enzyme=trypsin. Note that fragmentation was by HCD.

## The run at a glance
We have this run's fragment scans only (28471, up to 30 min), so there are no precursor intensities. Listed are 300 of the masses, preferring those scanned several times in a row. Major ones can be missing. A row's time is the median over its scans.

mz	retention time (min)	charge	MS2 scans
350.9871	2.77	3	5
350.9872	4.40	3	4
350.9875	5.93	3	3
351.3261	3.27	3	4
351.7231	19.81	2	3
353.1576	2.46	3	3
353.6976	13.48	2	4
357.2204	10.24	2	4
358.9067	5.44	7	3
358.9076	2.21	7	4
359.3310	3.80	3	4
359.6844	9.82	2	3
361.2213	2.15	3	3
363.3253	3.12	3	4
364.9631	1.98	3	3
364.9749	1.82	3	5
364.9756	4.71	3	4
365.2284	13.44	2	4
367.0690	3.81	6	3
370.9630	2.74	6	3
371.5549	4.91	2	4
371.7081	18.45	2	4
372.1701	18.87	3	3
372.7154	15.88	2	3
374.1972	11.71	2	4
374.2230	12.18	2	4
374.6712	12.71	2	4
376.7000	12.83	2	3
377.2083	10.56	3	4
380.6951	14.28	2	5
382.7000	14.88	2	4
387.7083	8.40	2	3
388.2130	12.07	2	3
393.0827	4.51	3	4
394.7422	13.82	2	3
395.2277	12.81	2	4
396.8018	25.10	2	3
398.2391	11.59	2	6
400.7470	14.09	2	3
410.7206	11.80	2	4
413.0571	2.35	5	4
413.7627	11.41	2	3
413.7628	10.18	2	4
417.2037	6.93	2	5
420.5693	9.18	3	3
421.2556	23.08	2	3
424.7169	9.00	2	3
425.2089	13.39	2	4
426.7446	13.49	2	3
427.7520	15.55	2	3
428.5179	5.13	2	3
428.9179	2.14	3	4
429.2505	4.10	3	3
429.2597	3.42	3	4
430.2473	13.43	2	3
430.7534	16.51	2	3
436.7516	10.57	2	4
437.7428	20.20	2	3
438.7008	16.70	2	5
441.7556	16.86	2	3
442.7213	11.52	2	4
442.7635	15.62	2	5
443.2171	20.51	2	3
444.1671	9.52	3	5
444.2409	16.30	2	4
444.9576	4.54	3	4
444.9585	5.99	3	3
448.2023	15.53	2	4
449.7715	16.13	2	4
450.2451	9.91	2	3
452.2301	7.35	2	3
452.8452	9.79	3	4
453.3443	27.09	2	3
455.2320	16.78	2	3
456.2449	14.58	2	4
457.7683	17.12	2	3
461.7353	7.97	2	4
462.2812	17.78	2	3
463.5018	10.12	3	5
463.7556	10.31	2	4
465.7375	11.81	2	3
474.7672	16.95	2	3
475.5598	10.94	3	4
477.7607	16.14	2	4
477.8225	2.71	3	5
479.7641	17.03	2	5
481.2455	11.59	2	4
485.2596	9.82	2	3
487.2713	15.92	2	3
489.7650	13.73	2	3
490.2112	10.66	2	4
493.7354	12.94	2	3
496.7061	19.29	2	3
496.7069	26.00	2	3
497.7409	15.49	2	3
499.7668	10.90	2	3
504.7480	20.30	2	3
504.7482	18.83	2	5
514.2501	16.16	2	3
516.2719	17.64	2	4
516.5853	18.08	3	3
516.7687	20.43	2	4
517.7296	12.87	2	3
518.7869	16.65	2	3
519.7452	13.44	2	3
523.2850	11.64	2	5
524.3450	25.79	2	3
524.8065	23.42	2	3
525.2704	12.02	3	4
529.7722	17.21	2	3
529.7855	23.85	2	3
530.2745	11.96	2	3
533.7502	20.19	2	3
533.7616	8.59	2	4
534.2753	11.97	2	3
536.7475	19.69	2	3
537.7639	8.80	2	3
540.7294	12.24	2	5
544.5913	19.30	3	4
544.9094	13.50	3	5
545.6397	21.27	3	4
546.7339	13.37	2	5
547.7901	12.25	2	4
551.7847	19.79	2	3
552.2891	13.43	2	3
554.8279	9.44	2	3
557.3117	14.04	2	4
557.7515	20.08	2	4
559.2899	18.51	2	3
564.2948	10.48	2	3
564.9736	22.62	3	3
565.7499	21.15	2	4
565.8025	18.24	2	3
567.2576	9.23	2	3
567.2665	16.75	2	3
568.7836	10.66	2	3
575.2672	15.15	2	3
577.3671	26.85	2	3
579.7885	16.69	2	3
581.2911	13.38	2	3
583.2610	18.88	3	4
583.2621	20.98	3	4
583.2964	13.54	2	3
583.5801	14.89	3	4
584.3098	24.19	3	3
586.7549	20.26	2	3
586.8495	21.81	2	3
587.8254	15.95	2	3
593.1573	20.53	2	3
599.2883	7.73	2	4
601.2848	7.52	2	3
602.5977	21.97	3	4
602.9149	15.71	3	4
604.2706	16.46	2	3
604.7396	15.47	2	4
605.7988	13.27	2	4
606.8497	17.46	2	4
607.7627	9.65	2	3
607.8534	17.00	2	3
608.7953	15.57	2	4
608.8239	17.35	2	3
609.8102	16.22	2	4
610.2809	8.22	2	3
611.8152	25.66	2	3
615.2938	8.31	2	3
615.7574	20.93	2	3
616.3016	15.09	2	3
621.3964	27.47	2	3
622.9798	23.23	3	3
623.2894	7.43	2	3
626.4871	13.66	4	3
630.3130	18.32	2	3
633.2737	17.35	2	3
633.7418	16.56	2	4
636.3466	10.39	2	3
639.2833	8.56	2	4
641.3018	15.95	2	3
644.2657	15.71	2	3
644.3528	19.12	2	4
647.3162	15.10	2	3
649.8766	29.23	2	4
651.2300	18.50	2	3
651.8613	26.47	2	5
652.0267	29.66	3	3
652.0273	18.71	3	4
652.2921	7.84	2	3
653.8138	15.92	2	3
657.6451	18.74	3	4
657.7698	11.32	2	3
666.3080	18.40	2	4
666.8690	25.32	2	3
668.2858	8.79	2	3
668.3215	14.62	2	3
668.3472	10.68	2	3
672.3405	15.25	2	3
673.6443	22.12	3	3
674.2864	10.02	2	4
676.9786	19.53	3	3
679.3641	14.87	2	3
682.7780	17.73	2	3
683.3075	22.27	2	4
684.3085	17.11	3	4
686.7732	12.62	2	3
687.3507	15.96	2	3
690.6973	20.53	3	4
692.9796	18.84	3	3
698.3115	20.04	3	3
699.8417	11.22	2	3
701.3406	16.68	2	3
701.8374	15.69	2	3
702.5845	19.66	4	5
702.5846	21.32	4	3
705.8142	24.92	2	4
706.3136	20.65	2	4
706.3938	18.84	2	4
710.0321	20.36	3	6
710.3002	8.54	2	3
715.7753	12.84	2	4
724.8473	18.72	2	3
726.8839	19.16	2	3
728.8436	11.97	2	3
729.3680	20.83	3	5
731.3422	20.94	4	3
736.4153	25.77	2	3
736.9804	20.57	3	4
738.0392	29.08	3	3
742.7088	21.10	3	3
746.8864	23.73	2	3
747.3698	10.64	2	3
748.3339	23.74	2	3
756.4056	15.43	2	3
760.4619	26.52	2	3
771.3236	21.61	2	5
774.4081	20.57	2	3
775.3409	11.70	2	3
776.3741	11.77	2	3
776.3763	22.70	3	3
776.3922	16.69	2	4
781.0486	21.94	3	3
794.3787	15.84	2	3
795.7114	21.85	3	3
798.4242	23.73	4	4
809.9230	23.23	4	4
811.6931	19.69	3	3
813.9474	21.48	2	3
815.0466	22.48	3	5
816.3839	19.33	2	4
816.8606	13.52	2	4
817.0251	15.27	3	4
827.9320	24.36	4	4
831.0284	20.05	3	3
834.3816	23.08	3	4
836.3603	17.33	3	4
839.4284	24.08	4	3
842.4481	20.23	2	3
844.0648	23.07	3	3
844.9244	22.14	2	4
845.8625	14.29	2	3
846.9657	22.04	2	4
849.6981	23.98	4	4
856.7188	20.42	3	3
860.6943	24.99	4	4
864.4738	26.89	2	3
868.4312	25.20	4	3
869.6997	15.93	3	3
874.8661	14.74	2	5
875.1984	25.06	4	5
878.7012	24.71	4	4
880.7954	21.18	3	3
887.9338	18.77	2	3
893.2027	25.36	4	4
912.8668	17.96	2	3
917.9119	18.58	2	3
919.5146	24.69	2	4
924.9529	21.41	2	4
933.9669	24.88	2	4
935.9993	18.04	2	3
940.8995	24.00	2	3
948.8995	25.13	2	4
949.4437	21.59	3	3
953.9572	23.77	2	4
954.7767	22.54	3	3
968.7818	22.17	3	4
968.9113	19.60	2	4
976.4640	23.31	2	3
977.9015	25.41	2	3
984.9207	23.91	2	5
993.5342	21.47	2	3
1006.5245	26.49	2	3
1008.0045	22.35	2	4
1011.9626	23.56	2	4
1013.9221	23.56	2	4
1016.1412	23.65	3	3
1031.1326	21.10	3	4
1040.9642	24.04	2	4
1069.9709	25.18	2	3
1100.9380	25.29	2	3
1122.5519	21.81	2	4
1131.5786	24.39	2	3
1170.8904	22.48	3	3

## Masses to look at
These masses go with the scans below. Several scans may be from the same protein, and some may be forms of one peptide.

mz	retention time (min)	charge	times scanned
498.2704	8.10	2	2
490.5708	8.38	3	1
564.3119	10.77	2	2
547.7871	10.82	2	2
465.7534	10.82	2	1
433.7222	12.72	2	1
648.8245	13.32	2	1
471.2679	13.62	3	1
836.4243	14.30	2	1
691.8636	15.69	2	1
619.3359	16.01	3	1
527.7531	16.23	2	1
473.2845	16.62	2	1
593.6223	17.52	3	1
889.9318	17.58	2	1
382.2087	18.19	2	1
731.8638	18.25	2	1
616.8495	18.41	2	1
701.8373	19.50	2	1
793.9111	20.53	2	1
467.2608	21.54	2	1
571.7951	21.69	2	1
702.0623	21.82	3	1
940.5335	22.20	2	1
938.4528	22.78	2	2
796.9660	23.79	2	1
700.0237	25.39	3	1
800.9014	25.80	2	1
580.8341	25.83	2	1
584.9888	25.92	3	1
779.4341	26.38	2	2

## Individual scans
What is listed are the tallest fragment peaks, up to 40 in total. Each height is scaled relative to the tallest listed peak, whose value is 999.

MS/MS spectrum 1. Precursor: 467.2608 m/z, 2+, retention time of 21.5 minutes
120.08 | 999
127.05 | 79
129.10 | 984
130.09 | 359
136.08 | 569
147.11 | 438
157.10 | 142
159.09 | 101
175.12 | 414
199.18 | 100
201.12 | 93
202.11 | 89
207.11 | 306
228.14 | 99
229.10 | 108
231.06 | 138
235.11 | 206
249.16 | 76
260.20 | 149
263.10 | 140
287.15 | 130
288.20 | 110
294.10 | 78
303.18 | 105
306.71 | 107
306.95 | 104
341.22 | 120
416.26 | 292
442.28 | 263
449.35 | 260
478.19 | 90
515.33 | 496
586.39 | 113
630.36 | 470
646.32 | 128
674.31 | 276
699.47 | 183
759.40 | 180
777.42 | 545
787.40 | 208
Peaks accounted for:
120.08  immonium F
129.10  a2
777.42  y6
515.33  y4
630.36  y5
175.12  y1
416.26  y3
235.11  int(FD-CO)
759.40  b7
157.10  b2
263.10  int(FD)
341.22  int(VLQ)
303.18  y2
Suggested sequence: GVFDVLQR (0.99)

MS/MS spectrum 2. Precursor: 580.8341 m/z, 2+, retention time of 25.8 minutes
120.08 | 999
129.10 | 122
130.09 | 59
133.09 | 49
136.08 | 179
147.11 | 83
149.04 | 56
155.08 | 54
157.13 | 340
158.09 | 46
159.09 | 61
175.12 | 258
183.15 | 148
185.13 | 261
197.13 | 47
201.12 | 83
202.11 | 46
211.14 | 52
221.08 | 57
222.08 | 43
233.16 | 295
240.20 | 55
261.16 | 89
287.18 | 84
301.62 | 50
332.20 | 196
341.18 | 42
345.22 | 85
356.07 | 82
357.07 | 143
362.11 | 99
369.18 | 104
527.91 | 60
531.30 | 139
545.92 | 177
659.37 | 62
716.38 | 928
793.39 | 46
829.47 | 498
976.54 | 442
Peaks accounted for:
120.08  immonium F
716.38  y6
829.47  y7
976.54  y8
157.13  a2
233.16  int(LF-CO)
185.13  b2
175.12  y1
332.20  b3
531.30  y4
261.16  int(LF)
345.22  y3
159.09  immonium W
158.09  y1-NH3
Suggested sequence: ALFLGQWGLR (0.99)

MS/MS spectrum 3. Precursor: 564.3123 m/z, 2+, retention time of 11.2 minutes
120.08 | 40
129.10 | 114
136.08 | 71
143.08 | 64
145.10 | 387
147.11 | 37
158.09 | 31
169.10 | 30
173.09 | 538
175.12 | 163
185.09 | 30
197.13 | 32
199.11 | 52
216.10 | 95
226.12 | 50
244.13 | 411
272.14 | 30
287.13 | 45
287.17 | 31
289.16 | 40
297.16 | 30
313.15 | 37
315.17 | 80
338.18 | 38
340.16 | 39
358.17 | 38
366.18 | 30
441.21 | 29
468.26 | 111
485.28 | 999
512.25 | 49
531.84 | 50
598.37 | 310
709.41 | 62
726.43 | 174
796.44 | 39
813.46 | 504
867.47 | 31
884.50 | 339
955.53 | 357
Peaks accounted for:
485.28  y4
173.09  b2
813.46  y7
244.13  b3
145.10  a2
955.53  y9
884.50  y8
598.37  y5
726.43  y6
175.12  y1
468.26  y4-NH3
216.10  int(SQ)
315.17  b4
143.08  int(AA)
709.41  y6-NH3
226.12  b3-H2O
512.25  b6-H2O
287.13  int(ASQ)
289.16  y2
358.17  int(AASQ)
197.13  int(PV)
158.09  y1-NH3
867.47  y8-NH3
287.17  a4
297.16  b4-H2O
272.14  y2-NH3
Suggested sequence: TAAASQIPVNR (0.99)

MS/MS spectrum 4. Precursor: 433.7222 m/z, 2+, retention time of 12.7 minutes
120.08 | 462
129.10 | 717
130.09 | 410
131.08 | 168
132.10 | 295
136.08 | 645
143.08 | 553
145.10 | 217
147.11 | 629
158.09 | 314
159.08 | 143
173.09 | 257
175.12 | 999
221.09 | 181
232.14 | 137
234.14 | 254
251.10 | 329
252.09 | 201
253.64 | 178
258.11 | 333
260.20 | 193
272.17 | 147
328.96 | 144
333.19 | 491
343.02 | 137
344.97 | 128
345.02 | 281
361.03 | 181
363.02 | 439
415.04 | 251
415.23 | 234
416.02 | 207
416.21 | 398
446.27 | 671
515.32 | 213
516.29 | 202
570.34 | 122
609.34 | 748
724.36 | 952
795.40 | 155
Peaks accounted for:
175.12  y1
724.36  y6
609.34  y5
446.27  y4
136.08  immonium Y
143.08  b2
333.19  y3
258.11  b3
158.09  y1-NH3
131.08  int(TG-CO)
795.40  y7
159.08  int(TG)
232.14  y2
Suggested sequence: AADYLTGR (0.99)

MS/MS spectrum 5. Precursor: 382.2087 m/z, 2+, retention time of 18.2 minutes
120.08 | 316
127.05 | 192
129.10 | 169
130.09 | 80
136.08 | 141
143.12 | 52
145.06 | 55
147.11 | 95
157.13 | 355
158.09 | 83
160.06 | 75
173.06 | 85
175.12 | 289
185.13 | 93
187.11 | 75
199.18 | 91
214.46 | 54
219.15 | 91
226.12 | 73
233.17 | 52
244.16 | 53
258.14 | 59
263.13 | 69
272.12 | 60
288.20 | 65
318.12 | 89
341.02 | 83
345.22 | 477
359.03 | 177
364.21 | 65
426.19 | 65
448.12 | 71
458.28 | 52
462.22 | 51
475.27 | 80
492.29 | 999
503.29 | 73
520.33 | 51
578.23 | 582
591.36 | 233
Peaks accounted for:
492.29  y4
345.22  y3
120.08  immonium F
175.12  y1
591.36  y5
173.06  b2
158.09  y1-NH3
475.27  y4-NH3
288.20  y2
272.12  b3
145.06  a2
Suggested sequence: GDVFGLR (0.95)

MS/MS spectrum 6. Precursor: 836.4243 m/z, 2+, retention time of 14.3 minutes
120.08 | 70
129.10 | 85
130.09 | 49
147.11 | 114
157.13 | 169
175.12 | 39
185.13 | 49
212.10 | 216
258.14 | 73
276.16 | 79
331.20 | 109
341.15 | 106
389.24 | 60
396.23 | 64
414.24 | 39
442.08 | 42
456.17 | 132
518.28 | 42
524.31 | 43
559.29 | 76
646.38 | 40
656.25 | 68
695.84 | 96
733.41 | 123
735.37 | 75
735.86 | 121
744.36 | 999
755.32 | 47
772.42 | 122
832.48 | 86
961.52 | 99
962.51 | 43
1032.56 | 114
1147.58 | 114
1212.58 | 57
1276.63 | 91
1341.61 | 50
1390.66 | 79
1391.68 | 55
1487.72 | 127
Peaks accounted for:
744.36  y13(2+)
212.10  int(PN)
157.13  a2
456.17  int(PNED)
1487.72  y13
733.41  y6
735.86  y13-NH3(2+)
147.11  y1
1032.56  y9
1147.58  y10
341.15  int(PNE)
961.52  y8
695.84  y12(2+)
1276.63  y11
832.48  y7
129.10  y1-H2O
1390.66  y12
276.16  y2
258.14  y2-H2O
656.25  int(PNEDAE)
396.23  b4
389.24  y3
185.13  b2
130.09  y1-NH3
518.28  y4
646.38  y5
Suggested sequence: ALPNEDAEVSKEIEK (0.99)

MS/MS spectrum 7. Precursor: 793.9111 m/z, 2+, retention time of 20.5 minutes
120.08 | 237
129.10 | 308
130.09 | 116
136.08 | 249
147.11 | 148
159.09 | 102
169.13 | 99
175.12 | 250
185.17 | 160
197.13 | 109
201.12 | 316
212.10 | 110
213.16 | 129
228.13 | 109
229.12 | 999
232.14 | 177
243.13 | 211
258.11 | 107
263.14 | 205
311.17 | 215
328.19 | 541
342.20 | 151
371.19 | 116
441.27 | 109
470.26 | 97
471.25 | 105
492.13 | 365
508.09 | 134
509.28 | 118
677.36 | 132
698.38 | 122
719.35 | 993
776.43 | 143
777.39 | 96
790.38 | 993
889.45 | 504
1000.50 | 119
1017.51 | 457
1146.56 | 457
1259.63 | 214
Peaks accounted for:
229.12  b2
719.35  y6
790.38  y7
328.19  b3
889.45  y8
1146.56  y10
1017.51  y9
201.12  a2
175.12  y1
120.08  immonium F
1259.63  y11
243.13  int(LE)
232.14  y2
185.17  int(VL-CO)
342.20  int(EVL)
213.16  int(VL)
698.38  b6
1000.50  y9-NH3
371.19  int(LEQ)
212.10  int(PN)
228.13  int(QV)
441.27  b4
258.11  int(EQ)
471.25  int(EVLE)
470.26  int(VLEQ)
Suggested sequence: VEVLEQVAPNFEGR (0.99)

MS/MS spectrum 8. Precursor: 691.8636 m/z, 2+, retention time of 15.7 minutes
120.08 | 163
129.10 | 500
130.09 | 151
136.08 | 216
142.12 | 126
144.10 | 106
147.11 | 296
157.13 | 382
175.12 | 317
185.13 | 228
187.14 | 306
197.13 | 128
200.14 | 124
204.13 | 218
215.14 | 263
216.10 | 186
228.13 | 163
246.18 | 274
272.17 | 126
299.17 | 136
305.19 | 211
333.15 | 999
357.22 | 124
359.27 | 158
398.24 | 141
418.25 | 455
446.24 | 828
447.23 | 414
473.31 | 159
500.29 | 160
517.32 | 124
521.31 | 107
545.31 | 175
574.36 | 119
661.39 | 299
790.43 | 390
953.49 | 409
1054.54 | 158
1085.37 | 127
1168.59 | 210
Peaks accounted for:
129.10  y1-H2O
953.49  y9
790.43  y8
187.14  a2
661.39  y7
147.11  y1
215.14  b2
204.13  y2
136.08  immonium Y
1168.59  y11
1054.54  y10
130.09  y1-NH3
197.13  b2-H2O
357.22  int(SGVL)
574.36  y6
Suggested sequence: LTNTYESGVLTGK (0.99)

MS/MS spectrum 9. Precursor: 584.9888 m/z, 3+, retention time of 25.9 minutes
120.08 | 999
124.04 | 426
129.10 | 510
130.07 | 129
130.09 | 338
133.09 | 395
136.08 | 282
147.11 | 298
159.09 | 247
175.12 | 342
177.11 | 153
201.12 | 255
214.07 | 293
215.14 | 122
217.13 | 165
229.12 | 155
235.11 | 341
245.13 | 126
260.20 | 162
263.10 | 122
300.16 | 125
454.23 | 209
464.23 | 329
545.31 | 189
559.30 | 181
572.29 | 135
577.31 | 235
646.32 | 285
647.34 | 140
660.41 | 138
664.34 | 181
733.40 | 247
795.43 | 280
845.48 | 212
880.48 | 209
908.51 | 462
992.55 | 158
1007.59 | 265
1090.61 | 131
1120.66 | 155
Peaks accounted for:
120.08  immonium F
129.10  y1-H2O
130.09  y1-NH3
464.23  b5
147.11  y1
159.09  immonium W
577.31  b6
845.48  y7
545.31  y9(2+)
559.30  b6-H2O
664.34  b7
260.20  y2
992.55  y8
660.41  y5
Suggested sequence: HTGPALSPFNAWTLLK (0.99)

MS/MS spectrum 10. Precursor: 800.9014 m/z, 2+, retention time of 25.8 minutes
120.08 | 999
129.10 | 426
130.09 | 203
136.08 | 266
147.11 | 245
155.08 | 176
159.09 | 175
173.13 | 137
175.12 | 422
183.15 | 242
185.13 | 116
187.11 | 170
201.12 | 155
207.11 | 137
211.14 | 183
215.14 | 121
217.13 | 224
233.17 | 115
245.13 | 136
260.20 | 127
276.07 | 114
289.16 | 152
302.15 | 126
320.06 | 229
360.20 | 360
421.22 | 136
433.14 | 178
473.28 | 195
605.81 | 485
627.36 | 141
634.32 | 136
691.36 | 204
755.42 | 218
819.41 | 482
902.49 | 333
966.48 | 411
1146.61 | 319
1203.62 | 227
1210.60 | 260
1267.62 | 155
Peaks accounted for:
120.08  immonium F
605.81  y10(2+)
819.41  y7
175.12  y1
966.48  y8
360.20  y3
1146.61  y10-CH4SO
1210.60  y10
1203.62  y11-CH4SO
217.13  int(PF-CO)
755.42  y7-CH4SO
691.36  y6
473.28  y4
155.08  int(GP)
187.11  b2
1267.62  y11
289.16  y2
627.36  y6-CH4SO
245.13  int(PF)
634.32  y11(2+)
302.15  int(FGP)
185.13  int(AL)
Suggested sequence: VSFGPFFQM[Oxidation]ALANR (0.99)

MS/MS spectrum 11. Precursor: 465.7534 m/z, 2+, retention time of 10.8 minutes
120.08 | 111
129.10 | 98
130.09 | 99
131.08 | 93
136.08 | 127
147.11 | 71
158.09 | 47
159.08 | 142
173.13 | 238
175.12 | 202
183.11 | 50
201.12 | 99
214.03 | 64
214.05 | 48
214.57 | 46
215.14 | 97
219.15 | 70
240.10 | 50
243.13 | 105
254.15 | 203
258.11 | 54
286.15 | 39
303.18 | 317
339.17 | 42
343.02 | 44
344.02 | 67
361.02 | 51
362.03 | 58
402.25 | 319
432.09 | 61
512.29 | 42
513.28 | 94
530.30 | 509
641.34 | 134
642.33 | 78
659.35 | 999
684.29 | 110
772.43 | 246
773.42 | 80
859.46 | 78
Peaks accounted for:
659.35  y6
530.30  y5
402.25  y4
303.18  y3
772.43  y7
173.13  int(SI-CO)
254.15  b3-H2O
175.12  y1
159.08  b2
641.34  y6-H2O
243.13  int(IE)
201.12  int(SI)
215.14  int(IE-CO)
513.28  y5-NH3
131.08  a2
859.46  y8
258.11  int(EQ)
183.11  int(SI-H2O)
240.10  int(EQ-H2O)
158.09  y1-NH3
286.15  y3-NH3
Suggested sequence: ASIEQVGAR (0.99)

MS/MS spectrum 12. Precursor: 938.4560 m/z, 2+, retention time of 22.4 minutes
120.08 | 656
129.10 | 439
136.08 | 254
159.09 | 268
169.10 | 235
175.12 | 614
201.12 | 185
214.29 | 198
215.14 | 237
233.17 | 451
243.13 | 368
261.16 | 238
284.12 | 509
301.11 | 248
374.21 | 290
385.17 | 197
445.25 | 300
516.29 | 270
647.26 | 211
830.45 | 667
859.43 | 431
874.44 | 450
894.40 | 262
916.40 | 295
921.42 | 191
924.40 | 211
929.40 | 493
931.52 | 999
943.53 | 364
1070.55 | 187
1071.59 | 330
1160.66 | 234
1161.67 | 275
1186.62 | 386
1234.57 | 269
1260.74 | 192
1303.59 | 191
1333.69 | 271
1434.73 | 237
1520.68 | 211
Peaks accounted for:
830.45  y8
120.08  immonium F
175.12  y1
284.12  int(PAD)
859.43  y16(2+)
1186.62  y11
943.53  y9
1071.59  y10
445.25  y4
374.21  y3
1333.69  y12
516.29  y5
1434.73  y13
647.26  int(PADTFD)
385.17  int(PADT)
Suggested sequence: SAPADTFDQLSNLAAAQR (0.90)

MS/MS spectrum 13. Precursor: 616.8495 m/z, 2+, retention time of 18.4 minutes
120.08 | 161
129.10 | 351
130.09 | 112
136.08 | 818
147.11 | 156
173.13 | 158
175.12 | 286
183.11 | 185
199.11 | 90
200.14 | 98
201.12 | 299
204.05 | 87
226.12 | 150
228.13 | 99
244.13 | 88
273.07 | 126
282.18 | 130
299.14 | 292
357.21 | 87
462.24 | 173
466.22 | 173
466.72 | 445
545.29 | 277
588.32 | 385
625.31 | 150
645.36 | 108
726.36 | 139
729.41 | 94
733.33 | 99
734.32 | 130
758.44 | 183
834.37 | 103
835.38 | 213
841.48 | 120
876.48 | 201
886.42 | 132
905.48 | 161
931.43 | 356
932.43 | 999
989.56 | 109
Peaks accounted for:
129.10  y1-H2O
545.29  y5
876.48  y8
120.08  immonium F
147.11  y1
226.12  b2-H2O
130.09  y1-NH3
989.56  y9
729.41  y7
244.13  b2
357.21  b3
Suggested sequence: DKLFALPAETK (0.99)

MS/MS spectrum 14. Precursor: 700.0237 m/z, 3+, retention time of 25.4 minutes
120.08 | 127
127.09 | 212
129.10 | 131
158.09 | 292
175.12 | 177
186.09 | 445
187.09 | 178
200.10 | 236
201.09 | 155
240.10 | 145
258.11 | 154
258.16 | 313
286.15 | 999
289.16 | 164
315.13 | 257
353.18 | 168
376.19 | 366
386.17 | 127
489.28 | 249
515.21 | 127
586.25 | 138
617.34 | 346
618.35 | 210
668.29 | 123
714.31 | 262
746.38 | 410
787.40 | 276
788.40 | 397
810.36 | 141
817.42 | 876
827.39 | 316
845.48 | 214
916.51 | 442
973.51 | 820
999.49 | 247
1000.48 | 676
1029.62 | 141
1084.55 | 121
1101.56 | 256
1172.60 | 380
Peaks accounted for:
817.42  y7
973.51  y9
186.09  b2
746.38  y6
1172.60  y11
376.19  y3
617.34  y5
827.39  b8
158.09  a2
714.31  b7
315.13  b3
1101.56  y10
489.28  y4
200.10  int(AQ)
175.12  y1
289.16  y2
201.09  int(AE)
258.11  int(EQ)
240.10  int(EQ-H2O)
810.36  b8-NH3
586.25  b6
386.17  b4
515.21  b5
1084.55  y10-NH3
Suggested sequence: NAEAEAQLVAQGVAEQLSNR (0.99)

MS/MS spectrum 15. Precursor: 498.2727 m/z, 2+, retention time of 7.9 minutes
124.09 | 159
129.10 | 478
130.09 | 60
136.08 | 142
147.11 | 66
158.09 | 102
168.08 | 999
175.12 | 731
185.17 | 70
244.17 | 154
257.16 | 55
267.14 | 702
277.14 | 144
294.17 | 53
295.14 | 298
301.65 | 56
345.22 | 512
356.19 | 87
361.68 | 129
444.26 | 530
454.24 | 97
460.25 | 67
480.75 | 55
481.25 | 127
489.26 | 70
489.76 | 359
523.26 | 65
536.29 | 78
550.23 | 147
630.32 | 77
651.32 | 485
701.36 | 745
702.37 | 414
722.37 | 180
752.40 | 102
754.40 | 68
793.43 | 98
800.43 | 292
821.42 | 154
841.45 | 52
Peaks accounted for:
175.12  y1
345.22  y3
651.32  b5
702.37  y6
489.76  p-NH3(2+)
821.42  b7
277.14  b2-NH3
361.68  b6(2+)
158.09  y1-NH3
793.43  a7
536.29  b4
489.26  p-H2O(2+)
460.25  y4
257.16  y2-NH3
294.17  b2
841.45  y7-NH3
Suggested sequence: HRIEDAVR (0.99)

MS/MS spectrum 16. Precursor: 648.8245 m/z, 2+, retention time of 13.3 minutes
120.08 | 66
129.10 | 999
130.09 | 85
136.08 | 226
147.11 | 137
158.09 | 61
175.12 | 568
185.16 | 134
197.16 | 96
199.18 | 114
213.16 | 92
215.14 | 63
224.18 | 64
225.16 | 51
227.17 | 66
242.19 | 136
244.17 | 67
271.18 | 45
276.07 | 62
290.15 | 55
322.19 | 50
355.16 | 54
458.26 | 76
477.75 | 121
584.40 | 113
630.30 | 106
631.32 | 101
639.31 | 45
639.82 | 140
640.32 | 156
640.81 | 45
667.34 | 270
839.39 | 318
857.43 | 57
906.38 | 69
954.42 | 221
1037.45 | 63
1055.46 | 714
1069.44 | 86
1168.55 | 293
Peaks accounted for:
1055.46  y9
175.12  y1
839.39  y7
1168.55  y10
667.34  y5
136.08  immonium Y
954.42  y8
640.32  p-NH3(2+)
639.82  p-H2O(2+)
242.19  b2
630.30  b6
458.26  b4
224.18  b2-H2O
215.14  int(LT)
1037.45  y9-H2O
158.09  y1-NH3
290.15  y2
225.16  b2-NH3
Suggested sequence: KLTDGDYTLDR (0.99)

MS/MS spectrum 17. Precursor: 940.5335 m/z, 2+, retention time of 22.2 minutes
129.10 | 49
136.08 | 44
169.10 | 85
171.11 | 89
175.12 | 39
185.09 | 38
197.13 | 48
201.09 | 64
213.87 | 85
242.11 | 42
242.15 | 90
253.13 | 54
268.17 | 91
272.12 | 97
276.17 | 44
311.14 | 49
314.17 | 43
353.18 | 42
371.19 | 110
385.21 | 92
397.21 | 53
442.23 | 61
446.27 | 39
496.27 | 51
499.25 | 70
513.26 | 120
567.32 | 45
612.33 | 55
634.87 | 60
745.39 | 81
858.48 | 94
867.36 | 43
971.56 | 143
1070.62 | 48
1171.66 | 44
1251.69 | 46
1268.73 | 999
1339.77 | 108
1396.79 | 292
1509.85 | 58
Peaks accounted for:
1268.73  y12
1396.79  y14
971.56  y9
371.19  b4
1339.77  y13
272.12  int(AAE)
858.48  y8
385.21  int(AAEL)
242.15  b3
171.11  b2
169.10  int(AP)
745.39  y7
201.09  int(AE)
634.87  y12(2+)
612.33  b7
1070.62  y10
1251.69  y12-NH3
276.17  y2
314.17  int(AEL)
353.18  b4-H2O
175.12  y1
446.27  y4
Suggested sequence: VAAELGAPTVLINNAGITR (0.99)

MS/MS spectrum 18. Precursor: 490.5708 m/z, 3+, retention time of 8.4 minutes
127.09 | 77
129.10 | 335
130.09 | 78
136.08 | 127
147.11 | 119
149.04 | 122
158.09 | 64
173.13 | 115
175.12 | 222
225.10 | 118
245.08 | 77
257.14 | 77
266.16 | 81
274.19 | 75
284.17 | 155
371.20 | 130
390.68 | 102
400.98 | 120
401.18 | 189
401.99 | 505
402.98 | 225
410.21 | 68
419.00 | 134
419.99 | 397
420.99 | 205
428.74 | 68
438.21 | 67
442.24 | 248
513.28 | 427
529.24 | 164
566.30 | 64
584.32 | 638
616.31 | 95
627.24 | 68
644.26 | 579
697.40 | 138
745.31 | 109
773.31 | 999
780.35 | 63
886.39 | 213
Peaks accounted for:
773.31  b6
584.32  y6
644.26  b5
513.28  y5
129.10  y1-H2O
442.24  y4
886.39  b7
401.18  b3
529.24  b4
284.17  y2
697.40  y7
371.20  y3
147.11  y1
225.10  int(SH)
745.31  a6
266.16  y2-H2O
130.09  y1-NH3
257.14  y5(2+)
245.08  int(ED)
627.24  b5-NH3
566.30  y6-H2O
Suggested sequence: REDQDELAAASHK (0.99)

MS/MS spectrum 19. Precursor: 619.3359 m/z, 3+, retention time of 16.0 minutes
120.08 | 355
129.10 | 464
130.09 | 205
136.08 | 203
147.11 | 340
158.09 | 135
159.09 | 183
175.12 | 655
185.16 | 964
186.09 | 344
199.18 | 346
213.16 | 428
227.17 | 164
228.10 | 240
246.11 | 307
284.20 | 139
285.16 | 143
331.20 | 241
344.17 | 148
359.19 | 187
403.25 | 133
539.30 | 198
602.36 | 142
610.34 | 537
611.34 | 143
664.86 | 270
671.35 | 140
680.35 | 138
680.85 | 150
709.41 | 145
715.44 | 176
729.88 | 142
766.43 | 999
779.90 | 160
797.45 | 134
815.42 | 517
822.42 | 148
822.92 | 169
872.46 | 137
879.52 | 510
Peaks accounted for:
185.16  a2
129.10  y1-H2O
213.16  b2
147.11  y1
130.09  y1-NH3
715.44  y6
680.85  y12(2+)+i
822.42  y15(2+)
285.16  int(VAN)
602.36  y5
729.88  y13(2+)
671.35  y12-H2O(2+)
284.20  b3
680.35  y12(2+)
Suggested sequence: LVANVENGNTELEGLRK (0.90)

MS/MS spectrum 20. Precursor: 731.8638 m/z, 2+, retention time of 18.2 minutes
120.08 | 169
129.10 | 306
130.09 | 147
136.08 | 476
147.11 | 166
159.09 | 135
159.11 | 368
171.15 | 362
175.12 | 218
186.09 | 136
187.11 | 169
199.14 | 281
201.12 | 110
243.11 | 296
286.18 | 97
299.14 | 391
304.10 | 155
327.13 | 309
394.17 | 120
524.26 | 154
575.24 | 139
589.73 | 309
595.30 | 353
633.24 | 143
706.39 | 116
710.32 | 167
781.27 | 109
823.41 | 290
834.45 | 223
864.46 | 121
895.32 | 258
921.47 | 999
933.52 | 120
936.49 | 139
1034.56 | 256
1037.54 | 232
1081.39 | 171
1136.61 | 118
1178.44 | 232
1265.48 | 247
Peaks accounted for:
243.11  b3
175.12  y1
120.08  immonium F
186.09  b2
864.46  y8
Suggested sequence: NAGQDITVSFTPGR (0.60)

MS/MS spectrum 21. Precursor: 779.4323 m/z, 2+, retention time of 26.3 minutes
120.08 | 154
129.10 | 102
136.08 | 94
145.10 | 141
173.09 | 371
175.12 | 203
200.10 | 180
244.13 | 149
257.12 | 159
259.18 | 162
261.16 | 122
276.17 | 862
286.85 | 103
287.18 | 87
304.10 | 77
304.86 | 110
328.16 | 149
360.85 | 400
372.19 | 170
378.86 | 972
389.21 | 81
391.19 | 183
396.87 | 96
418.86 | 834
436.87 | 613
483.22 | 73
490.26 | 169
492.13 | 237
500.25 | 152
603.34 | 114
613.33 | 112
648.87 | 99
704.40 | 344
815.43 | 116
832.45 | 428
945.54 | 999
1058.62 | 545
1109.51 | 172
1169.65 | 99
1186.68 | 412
Peaks accounted for:
945.54  y8
276.17  y2
1058.62  y9
832.45  y7
1186.68  y10
173.09  b2
704.40  y6
175.12  y1
391.19  y3
200.10  int(AQ)
372.19  b4
490.26  y4
257.12  int(QQ)
500.25  b5
244.13  b3
328.16  int(AQQ)
145.10  a2
815.43  y7-NH3
603.34  y5
613.33  b6
648.87  y11-H2O(2+)
1169.65  y10-NH3
483.22  b5-NH3
Suggested sequence: TAAQQILQTIVDTR (0.99)

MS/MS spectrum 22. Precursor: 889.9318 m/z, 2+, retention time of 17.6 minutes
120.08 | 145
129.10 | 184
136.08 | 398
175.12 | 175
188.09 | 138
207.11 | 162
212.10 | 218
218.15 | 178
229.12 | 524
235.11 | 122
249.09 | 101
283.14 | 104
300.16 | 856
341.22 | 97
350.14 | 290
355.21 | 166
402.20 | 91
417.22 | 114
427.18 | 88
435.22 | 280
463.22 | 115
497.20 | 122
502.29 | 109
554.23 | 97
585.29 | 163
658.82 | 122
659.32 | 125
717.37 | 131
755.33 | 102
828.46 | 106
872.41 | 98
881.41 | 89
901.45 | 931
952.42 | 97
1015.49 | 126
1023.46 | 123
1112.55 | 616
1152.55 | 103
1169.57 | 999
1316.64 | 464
Peaks accounted for:
1169.57  y11
901.45  y8
300.16  b3
1112.55  y10
229.12  b2
1316.64  y12
136.08  immonium Y
350.14  int(DAY)
435.22  a4
212.10  int(PN)
129.10  y1-H2O
218.15  y2
355.21  y3
585.29  y11(2+)
207.11  int(AY-CO)
120.08  immonium F
717.37  y6
1015.49  y9
659.32  y12(2+)+i
497.20  int(DAYF)
235.11  int(AY)
658.82  y12(2+)
463.22  b4
1152.55  y11-NH3
Suggested sequence: IDAYFGPNPSSQFHAK (0.99)

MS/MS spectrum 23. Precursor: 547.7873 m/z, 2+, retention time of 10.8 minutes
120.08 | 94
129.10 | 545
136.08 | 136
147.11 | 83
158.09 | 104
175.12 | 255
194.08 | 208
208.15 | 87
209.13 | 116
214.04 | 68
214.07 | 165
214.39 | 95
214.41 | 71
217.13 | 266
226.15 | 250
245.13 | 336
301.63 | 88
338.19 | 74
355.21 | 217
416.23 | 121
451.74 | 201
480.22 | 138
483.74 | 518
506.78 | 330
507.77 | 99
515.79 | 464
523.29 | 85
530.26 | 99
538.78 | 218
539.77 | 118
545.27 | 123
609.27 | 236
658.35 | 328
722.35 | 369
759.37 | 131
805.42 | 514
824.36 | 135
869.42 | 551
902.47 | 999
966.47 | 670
Peaks accounted for:
902.47  y8-CH4SO
966.47  y8
869.42  y7
483.74  y8(2+)
805.42  y7-CH4SO
515.79  p-CH4SO(2+)
722.35  y6
658.35  y6-CH4SO
175.12  y1
226.15  b2
609.27  y5
538.78  p-H2O(2+)
355.21  b3-H2O
451.74  y8-CH4SO(2+)
480.22  y4
545.27  y5-CH4SO
416.23  y4-CH4SO
209.13  b2-NH3
158.09  y1-NH3
120.08  immonium F
208.15  b2-H2O
Suggested sequence: KPFIEM[Oxidation]TGR (0.99)

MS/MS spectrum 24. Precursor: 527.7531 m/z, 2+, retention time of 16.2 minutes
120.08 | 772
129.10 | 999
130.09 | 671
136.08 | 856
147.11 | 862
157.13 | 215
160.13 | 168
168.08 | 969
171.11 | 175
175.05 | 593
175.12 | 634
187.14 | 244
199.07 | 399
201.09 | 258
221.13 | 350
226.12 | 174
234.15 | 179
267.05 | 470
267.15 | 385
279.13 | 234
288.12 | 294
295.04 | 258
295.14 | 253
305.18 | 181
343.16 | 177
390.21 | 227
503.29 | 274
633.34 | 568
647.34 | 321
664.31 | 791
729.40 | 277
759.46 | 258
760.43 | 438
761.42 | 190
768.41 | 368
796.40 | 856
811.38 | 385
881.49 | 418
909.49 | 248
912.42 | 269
Peaks accounted for:
664.31  y5
120.08  immonium F
175.12  y1
811.38  y6
503.29  y4
912.42  y7
390.21  y3
226.12  b3-H2O
Suggested sequence: AATFC[+58.0055]LSQR (0.90)

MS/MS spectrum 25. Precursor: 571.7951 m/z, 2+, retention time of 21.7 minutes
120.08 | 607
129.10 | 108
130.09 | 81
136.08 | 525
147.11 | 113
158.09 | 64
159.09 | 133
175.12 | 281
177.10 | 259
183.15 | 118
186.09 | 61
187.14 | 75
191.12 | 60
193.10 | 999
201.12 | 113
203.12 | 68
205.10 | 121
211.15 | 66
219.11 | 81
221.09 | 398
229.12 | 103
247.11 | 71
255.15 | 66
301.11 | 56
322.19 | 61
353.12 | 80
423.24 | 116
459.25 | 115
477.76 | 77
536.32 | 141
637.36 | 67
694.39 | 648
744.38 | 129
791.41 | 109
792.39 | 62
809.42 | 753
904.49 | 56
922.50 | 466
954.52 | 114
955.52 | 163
Peaks accounted for:
193.10  a2
809.42  y7
694.39  y6
120.08  immonium F
136.08  immonium Y
922.50  y8
221.09  b2
175.12  y1
536.32  y4
423.24  y3
201.12  int(LD-CO)
791.41  y7-H2O
229.12  int(LD)
637.36  y5
158.09  y1-NH3
792.39  y7-NH3
322.19  y2
904.49  y8-H2O
Suggested sequence: GYLDGTLTFR (0.99)

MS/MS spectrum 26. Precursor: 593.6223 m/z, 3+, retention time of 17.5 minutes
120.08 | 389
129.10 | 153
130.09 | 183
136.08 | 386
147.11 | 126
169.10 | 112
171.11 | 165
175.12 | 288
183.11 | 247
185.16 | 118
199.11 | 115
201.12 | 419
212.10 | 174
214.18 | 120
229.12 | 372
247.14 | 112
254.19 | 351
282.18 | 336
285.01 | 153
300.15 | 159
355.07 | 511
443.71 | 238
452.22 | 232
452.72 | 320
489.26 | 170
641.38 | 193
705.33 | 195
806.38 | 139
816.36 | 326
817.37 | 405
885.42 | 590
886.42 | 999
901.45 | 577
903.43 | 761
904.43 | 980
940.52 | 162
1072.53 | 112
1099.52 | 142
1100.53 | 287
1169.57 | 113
Same neutral mass as scan 22, at another charge and at about the same time. The peaks in common include scan 22's b2, b3, y8 and y11.
Peaks accounted for:
901.45  y8
201.12  a2
120.08  immonium F
136.08  immonium Y
229.12  b2
130.09  y1-NH3
300.15  b3
129.10  y1-H2O
147.11  y1
1169.57  y11
Suggested sequence: IDAYFGPNPSSQFHAK (0.90)

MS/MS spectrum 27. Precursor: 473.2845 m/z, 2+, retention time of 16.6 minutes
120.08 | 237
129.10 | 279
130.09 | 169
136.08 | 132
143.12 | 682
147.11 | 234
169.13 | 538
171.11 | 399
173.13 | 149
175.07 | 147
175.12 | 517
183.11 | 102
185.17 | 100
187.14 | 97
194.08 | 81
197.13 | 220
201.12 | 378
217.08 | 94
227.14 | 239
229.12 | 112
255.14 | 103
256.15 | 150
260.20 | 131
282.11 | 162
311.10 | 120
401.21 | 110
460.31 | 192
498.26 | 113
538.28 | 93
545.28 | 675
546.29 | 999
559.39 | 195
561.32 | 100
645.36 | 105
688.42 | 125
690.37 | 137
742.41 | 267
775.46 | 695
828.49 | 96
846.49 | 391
Peaks accounted for:
775.46  y7
143.12  a2
171.11  b2
846.49  y8
129.10  y1-H2O
147.11  y1
460.31  y4
130.09  y1-NH3
260.20  y2
688.42  y6
828.49  y8-H2O
Suggested sequence: VASEVSLLK (0.99)

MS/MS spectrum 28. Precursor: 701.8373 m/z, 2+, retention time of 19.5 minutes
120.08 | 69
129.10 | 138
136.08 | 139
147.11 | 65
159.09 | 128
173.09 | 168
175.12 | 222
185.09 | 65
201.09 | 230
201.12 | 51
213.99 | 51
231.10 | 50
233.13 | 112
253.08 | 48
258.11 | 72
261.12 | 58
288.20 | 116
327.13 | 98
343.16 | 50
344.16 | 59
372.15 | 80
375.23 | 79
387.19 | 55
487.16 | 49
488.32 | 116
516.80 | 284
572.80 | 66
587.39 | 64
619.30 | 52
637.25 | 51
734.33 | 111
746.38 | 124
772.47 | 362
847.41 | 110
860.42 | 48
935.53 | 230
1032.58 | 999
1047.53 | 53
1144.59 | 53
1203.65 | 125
Peaks accounted for:
175.12  y1
734.33  y6
847.41  y7
572.80  y10(2+)
1144.59  y10
1047.53  y9
619.30  y5
231.10  a2
Suggested sequence: EEPSLIDIDSER (0.90)

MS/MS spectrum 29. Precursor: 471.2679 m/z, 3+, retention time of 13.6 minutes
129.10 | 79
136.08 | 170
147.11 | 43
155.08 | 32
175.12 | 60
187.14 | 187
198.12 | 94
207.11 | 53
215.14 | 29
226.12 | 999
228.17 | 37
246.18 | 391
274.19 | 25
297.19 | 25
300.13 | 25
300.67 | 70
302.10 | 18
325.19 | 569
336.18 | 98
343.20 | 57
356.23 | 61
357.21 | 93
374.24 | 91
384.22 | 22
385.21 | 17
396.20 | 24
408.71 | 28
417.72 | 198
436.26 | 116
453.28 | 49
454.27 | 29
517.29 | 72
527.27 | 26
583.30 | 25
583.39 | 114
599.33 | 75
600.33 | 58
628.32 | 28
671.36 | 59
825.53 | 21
Peaks accounted for:
187.14  a2
583.39  y5
599.33  y11(2+)
356.23  y3-NH3
175.12  y1
215.14  b2
274.19  y2
825.53  y7
Suggested sequence: TLGDEANKPLVVR (0.90)

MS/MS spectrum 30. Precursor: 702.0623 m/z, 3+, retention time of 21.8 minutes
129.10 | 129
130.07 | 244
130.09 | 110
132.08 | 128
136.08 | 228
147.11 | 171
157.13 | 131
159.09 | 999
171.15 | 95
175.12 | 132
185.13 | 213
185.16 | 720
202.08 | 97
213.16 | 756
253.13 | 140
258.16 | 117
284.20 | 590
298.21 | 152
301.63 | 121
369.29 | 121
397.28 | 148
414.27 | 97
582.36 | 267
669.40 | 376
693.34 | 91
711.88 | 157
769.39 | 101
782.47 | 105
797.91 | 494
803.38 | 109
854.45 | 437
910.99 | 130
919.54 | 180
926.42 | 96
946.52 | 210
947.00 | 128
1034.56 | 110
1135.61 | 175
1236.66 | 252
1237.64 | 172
Peaks accounted for:
213.16  b2
185.16  a2
284.20  b3
797.91  y16(2+)
854.45  y17(2+)
669.40  y7
582.36  y6
1236.66  y12
185.13  int(LA)
946.52  y19(2+)
919.54  y9
1135.61  y11
147.11  y1
711.88  y14(2+)
298.21  int(LAL)
397.28  b4
157.13  int(LA-CO)
910.99  y18(2+)
129.10  y1-H2O
369.29  a4
130.09  y1-NH3
1034.56  y10
782.47  y8
769.39  y15(2+)
414.27  y4
Suggested sequence: VLALLGDSVTTDHISPAGPIK (0.99)

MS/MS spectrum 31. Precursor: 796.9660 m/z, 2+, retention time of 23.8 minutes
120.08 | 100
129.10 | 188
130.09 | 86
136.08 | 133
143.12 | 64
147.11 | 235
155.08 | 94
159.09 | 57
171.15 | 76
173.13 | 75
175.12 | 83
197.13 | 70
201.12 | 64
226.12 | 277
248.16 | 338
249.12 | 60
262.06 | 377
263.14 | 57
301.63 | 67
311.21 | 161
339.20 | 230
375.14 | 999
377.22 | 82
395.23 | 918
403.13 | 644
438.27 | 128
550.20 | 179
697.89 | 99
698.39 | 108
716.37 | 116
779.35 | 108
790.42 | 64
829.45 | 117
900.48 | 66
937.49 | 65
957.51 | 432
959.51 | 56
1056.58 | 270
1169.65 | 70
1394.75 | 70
Peaks accounted for:
957.51  y10
1056.58  y11
829.45  y8
716.37  y7
698.39  y15(2+)+i
697.89  y15(2+)
175.12  y1
171.15  a2
1394.75  y15
1169.65  y12
900.48  y9
Suggested sequence: VVPGAIVGAIANEGGLR (0.90)

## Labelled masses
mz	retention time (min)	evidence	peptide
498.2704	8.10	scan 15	HRIEDAVR
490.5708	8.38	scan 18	REDQDELAAASHK
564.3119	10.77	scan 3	TAAASQIPVNR
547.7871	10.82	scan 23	KPFIEM[Oxidation]TGR
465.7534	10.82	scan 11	ASIEQVGAR
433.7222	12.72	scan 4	AADYLTGR
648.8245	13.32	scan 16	KLTDGDYTLDR
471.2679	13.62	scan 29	TLGDEANKPLVVR
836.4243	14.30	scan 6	ALPNEDAEVSKEIEK
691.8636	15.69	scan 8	LTNTYESGVLTGK
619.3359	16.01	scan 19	LVANVENGNTELEGLRK
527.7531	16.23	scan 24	AATFC[+58.0055]LSQR
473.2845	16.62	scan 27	VASEVSLLK
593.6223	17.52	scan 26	IDAYFGPNPSSQFHAK
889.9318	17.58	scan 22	IDAYFGPNPSSQFHAK
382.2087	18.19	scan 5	GDVFGLR
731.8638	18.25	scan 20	NAGQDITVSFTPGR (uncertain)
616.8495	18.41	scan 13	DKLFALPAETK
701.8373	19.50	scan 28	EEPSLIDIDSER
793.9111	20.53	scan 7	VEVLEQVAPNFEGR
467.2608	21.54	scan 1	GVFDVLQR
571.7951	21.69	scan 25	GYLDGTLTFR
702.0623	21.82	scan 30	VLALLGDSVTTDHISPAGPIK
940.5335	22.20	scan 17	VAAELGAPTVLINNAGITR
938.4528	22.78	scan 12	SAPADTFDQLSNLAAAQR
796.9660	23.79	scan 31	VVPGAIVGAIANEGGLR
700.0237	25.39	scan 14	NAEAEAQLVAQGVAEQLSNR
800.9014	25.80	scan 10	VSFGPFFQM[Oxidation]ALANR
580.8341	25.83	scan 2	ALFLGQWGLR
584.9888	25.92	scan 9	HTGPALSPFNAWTLLK
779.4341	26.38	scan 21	TAAQQILQTIVDTR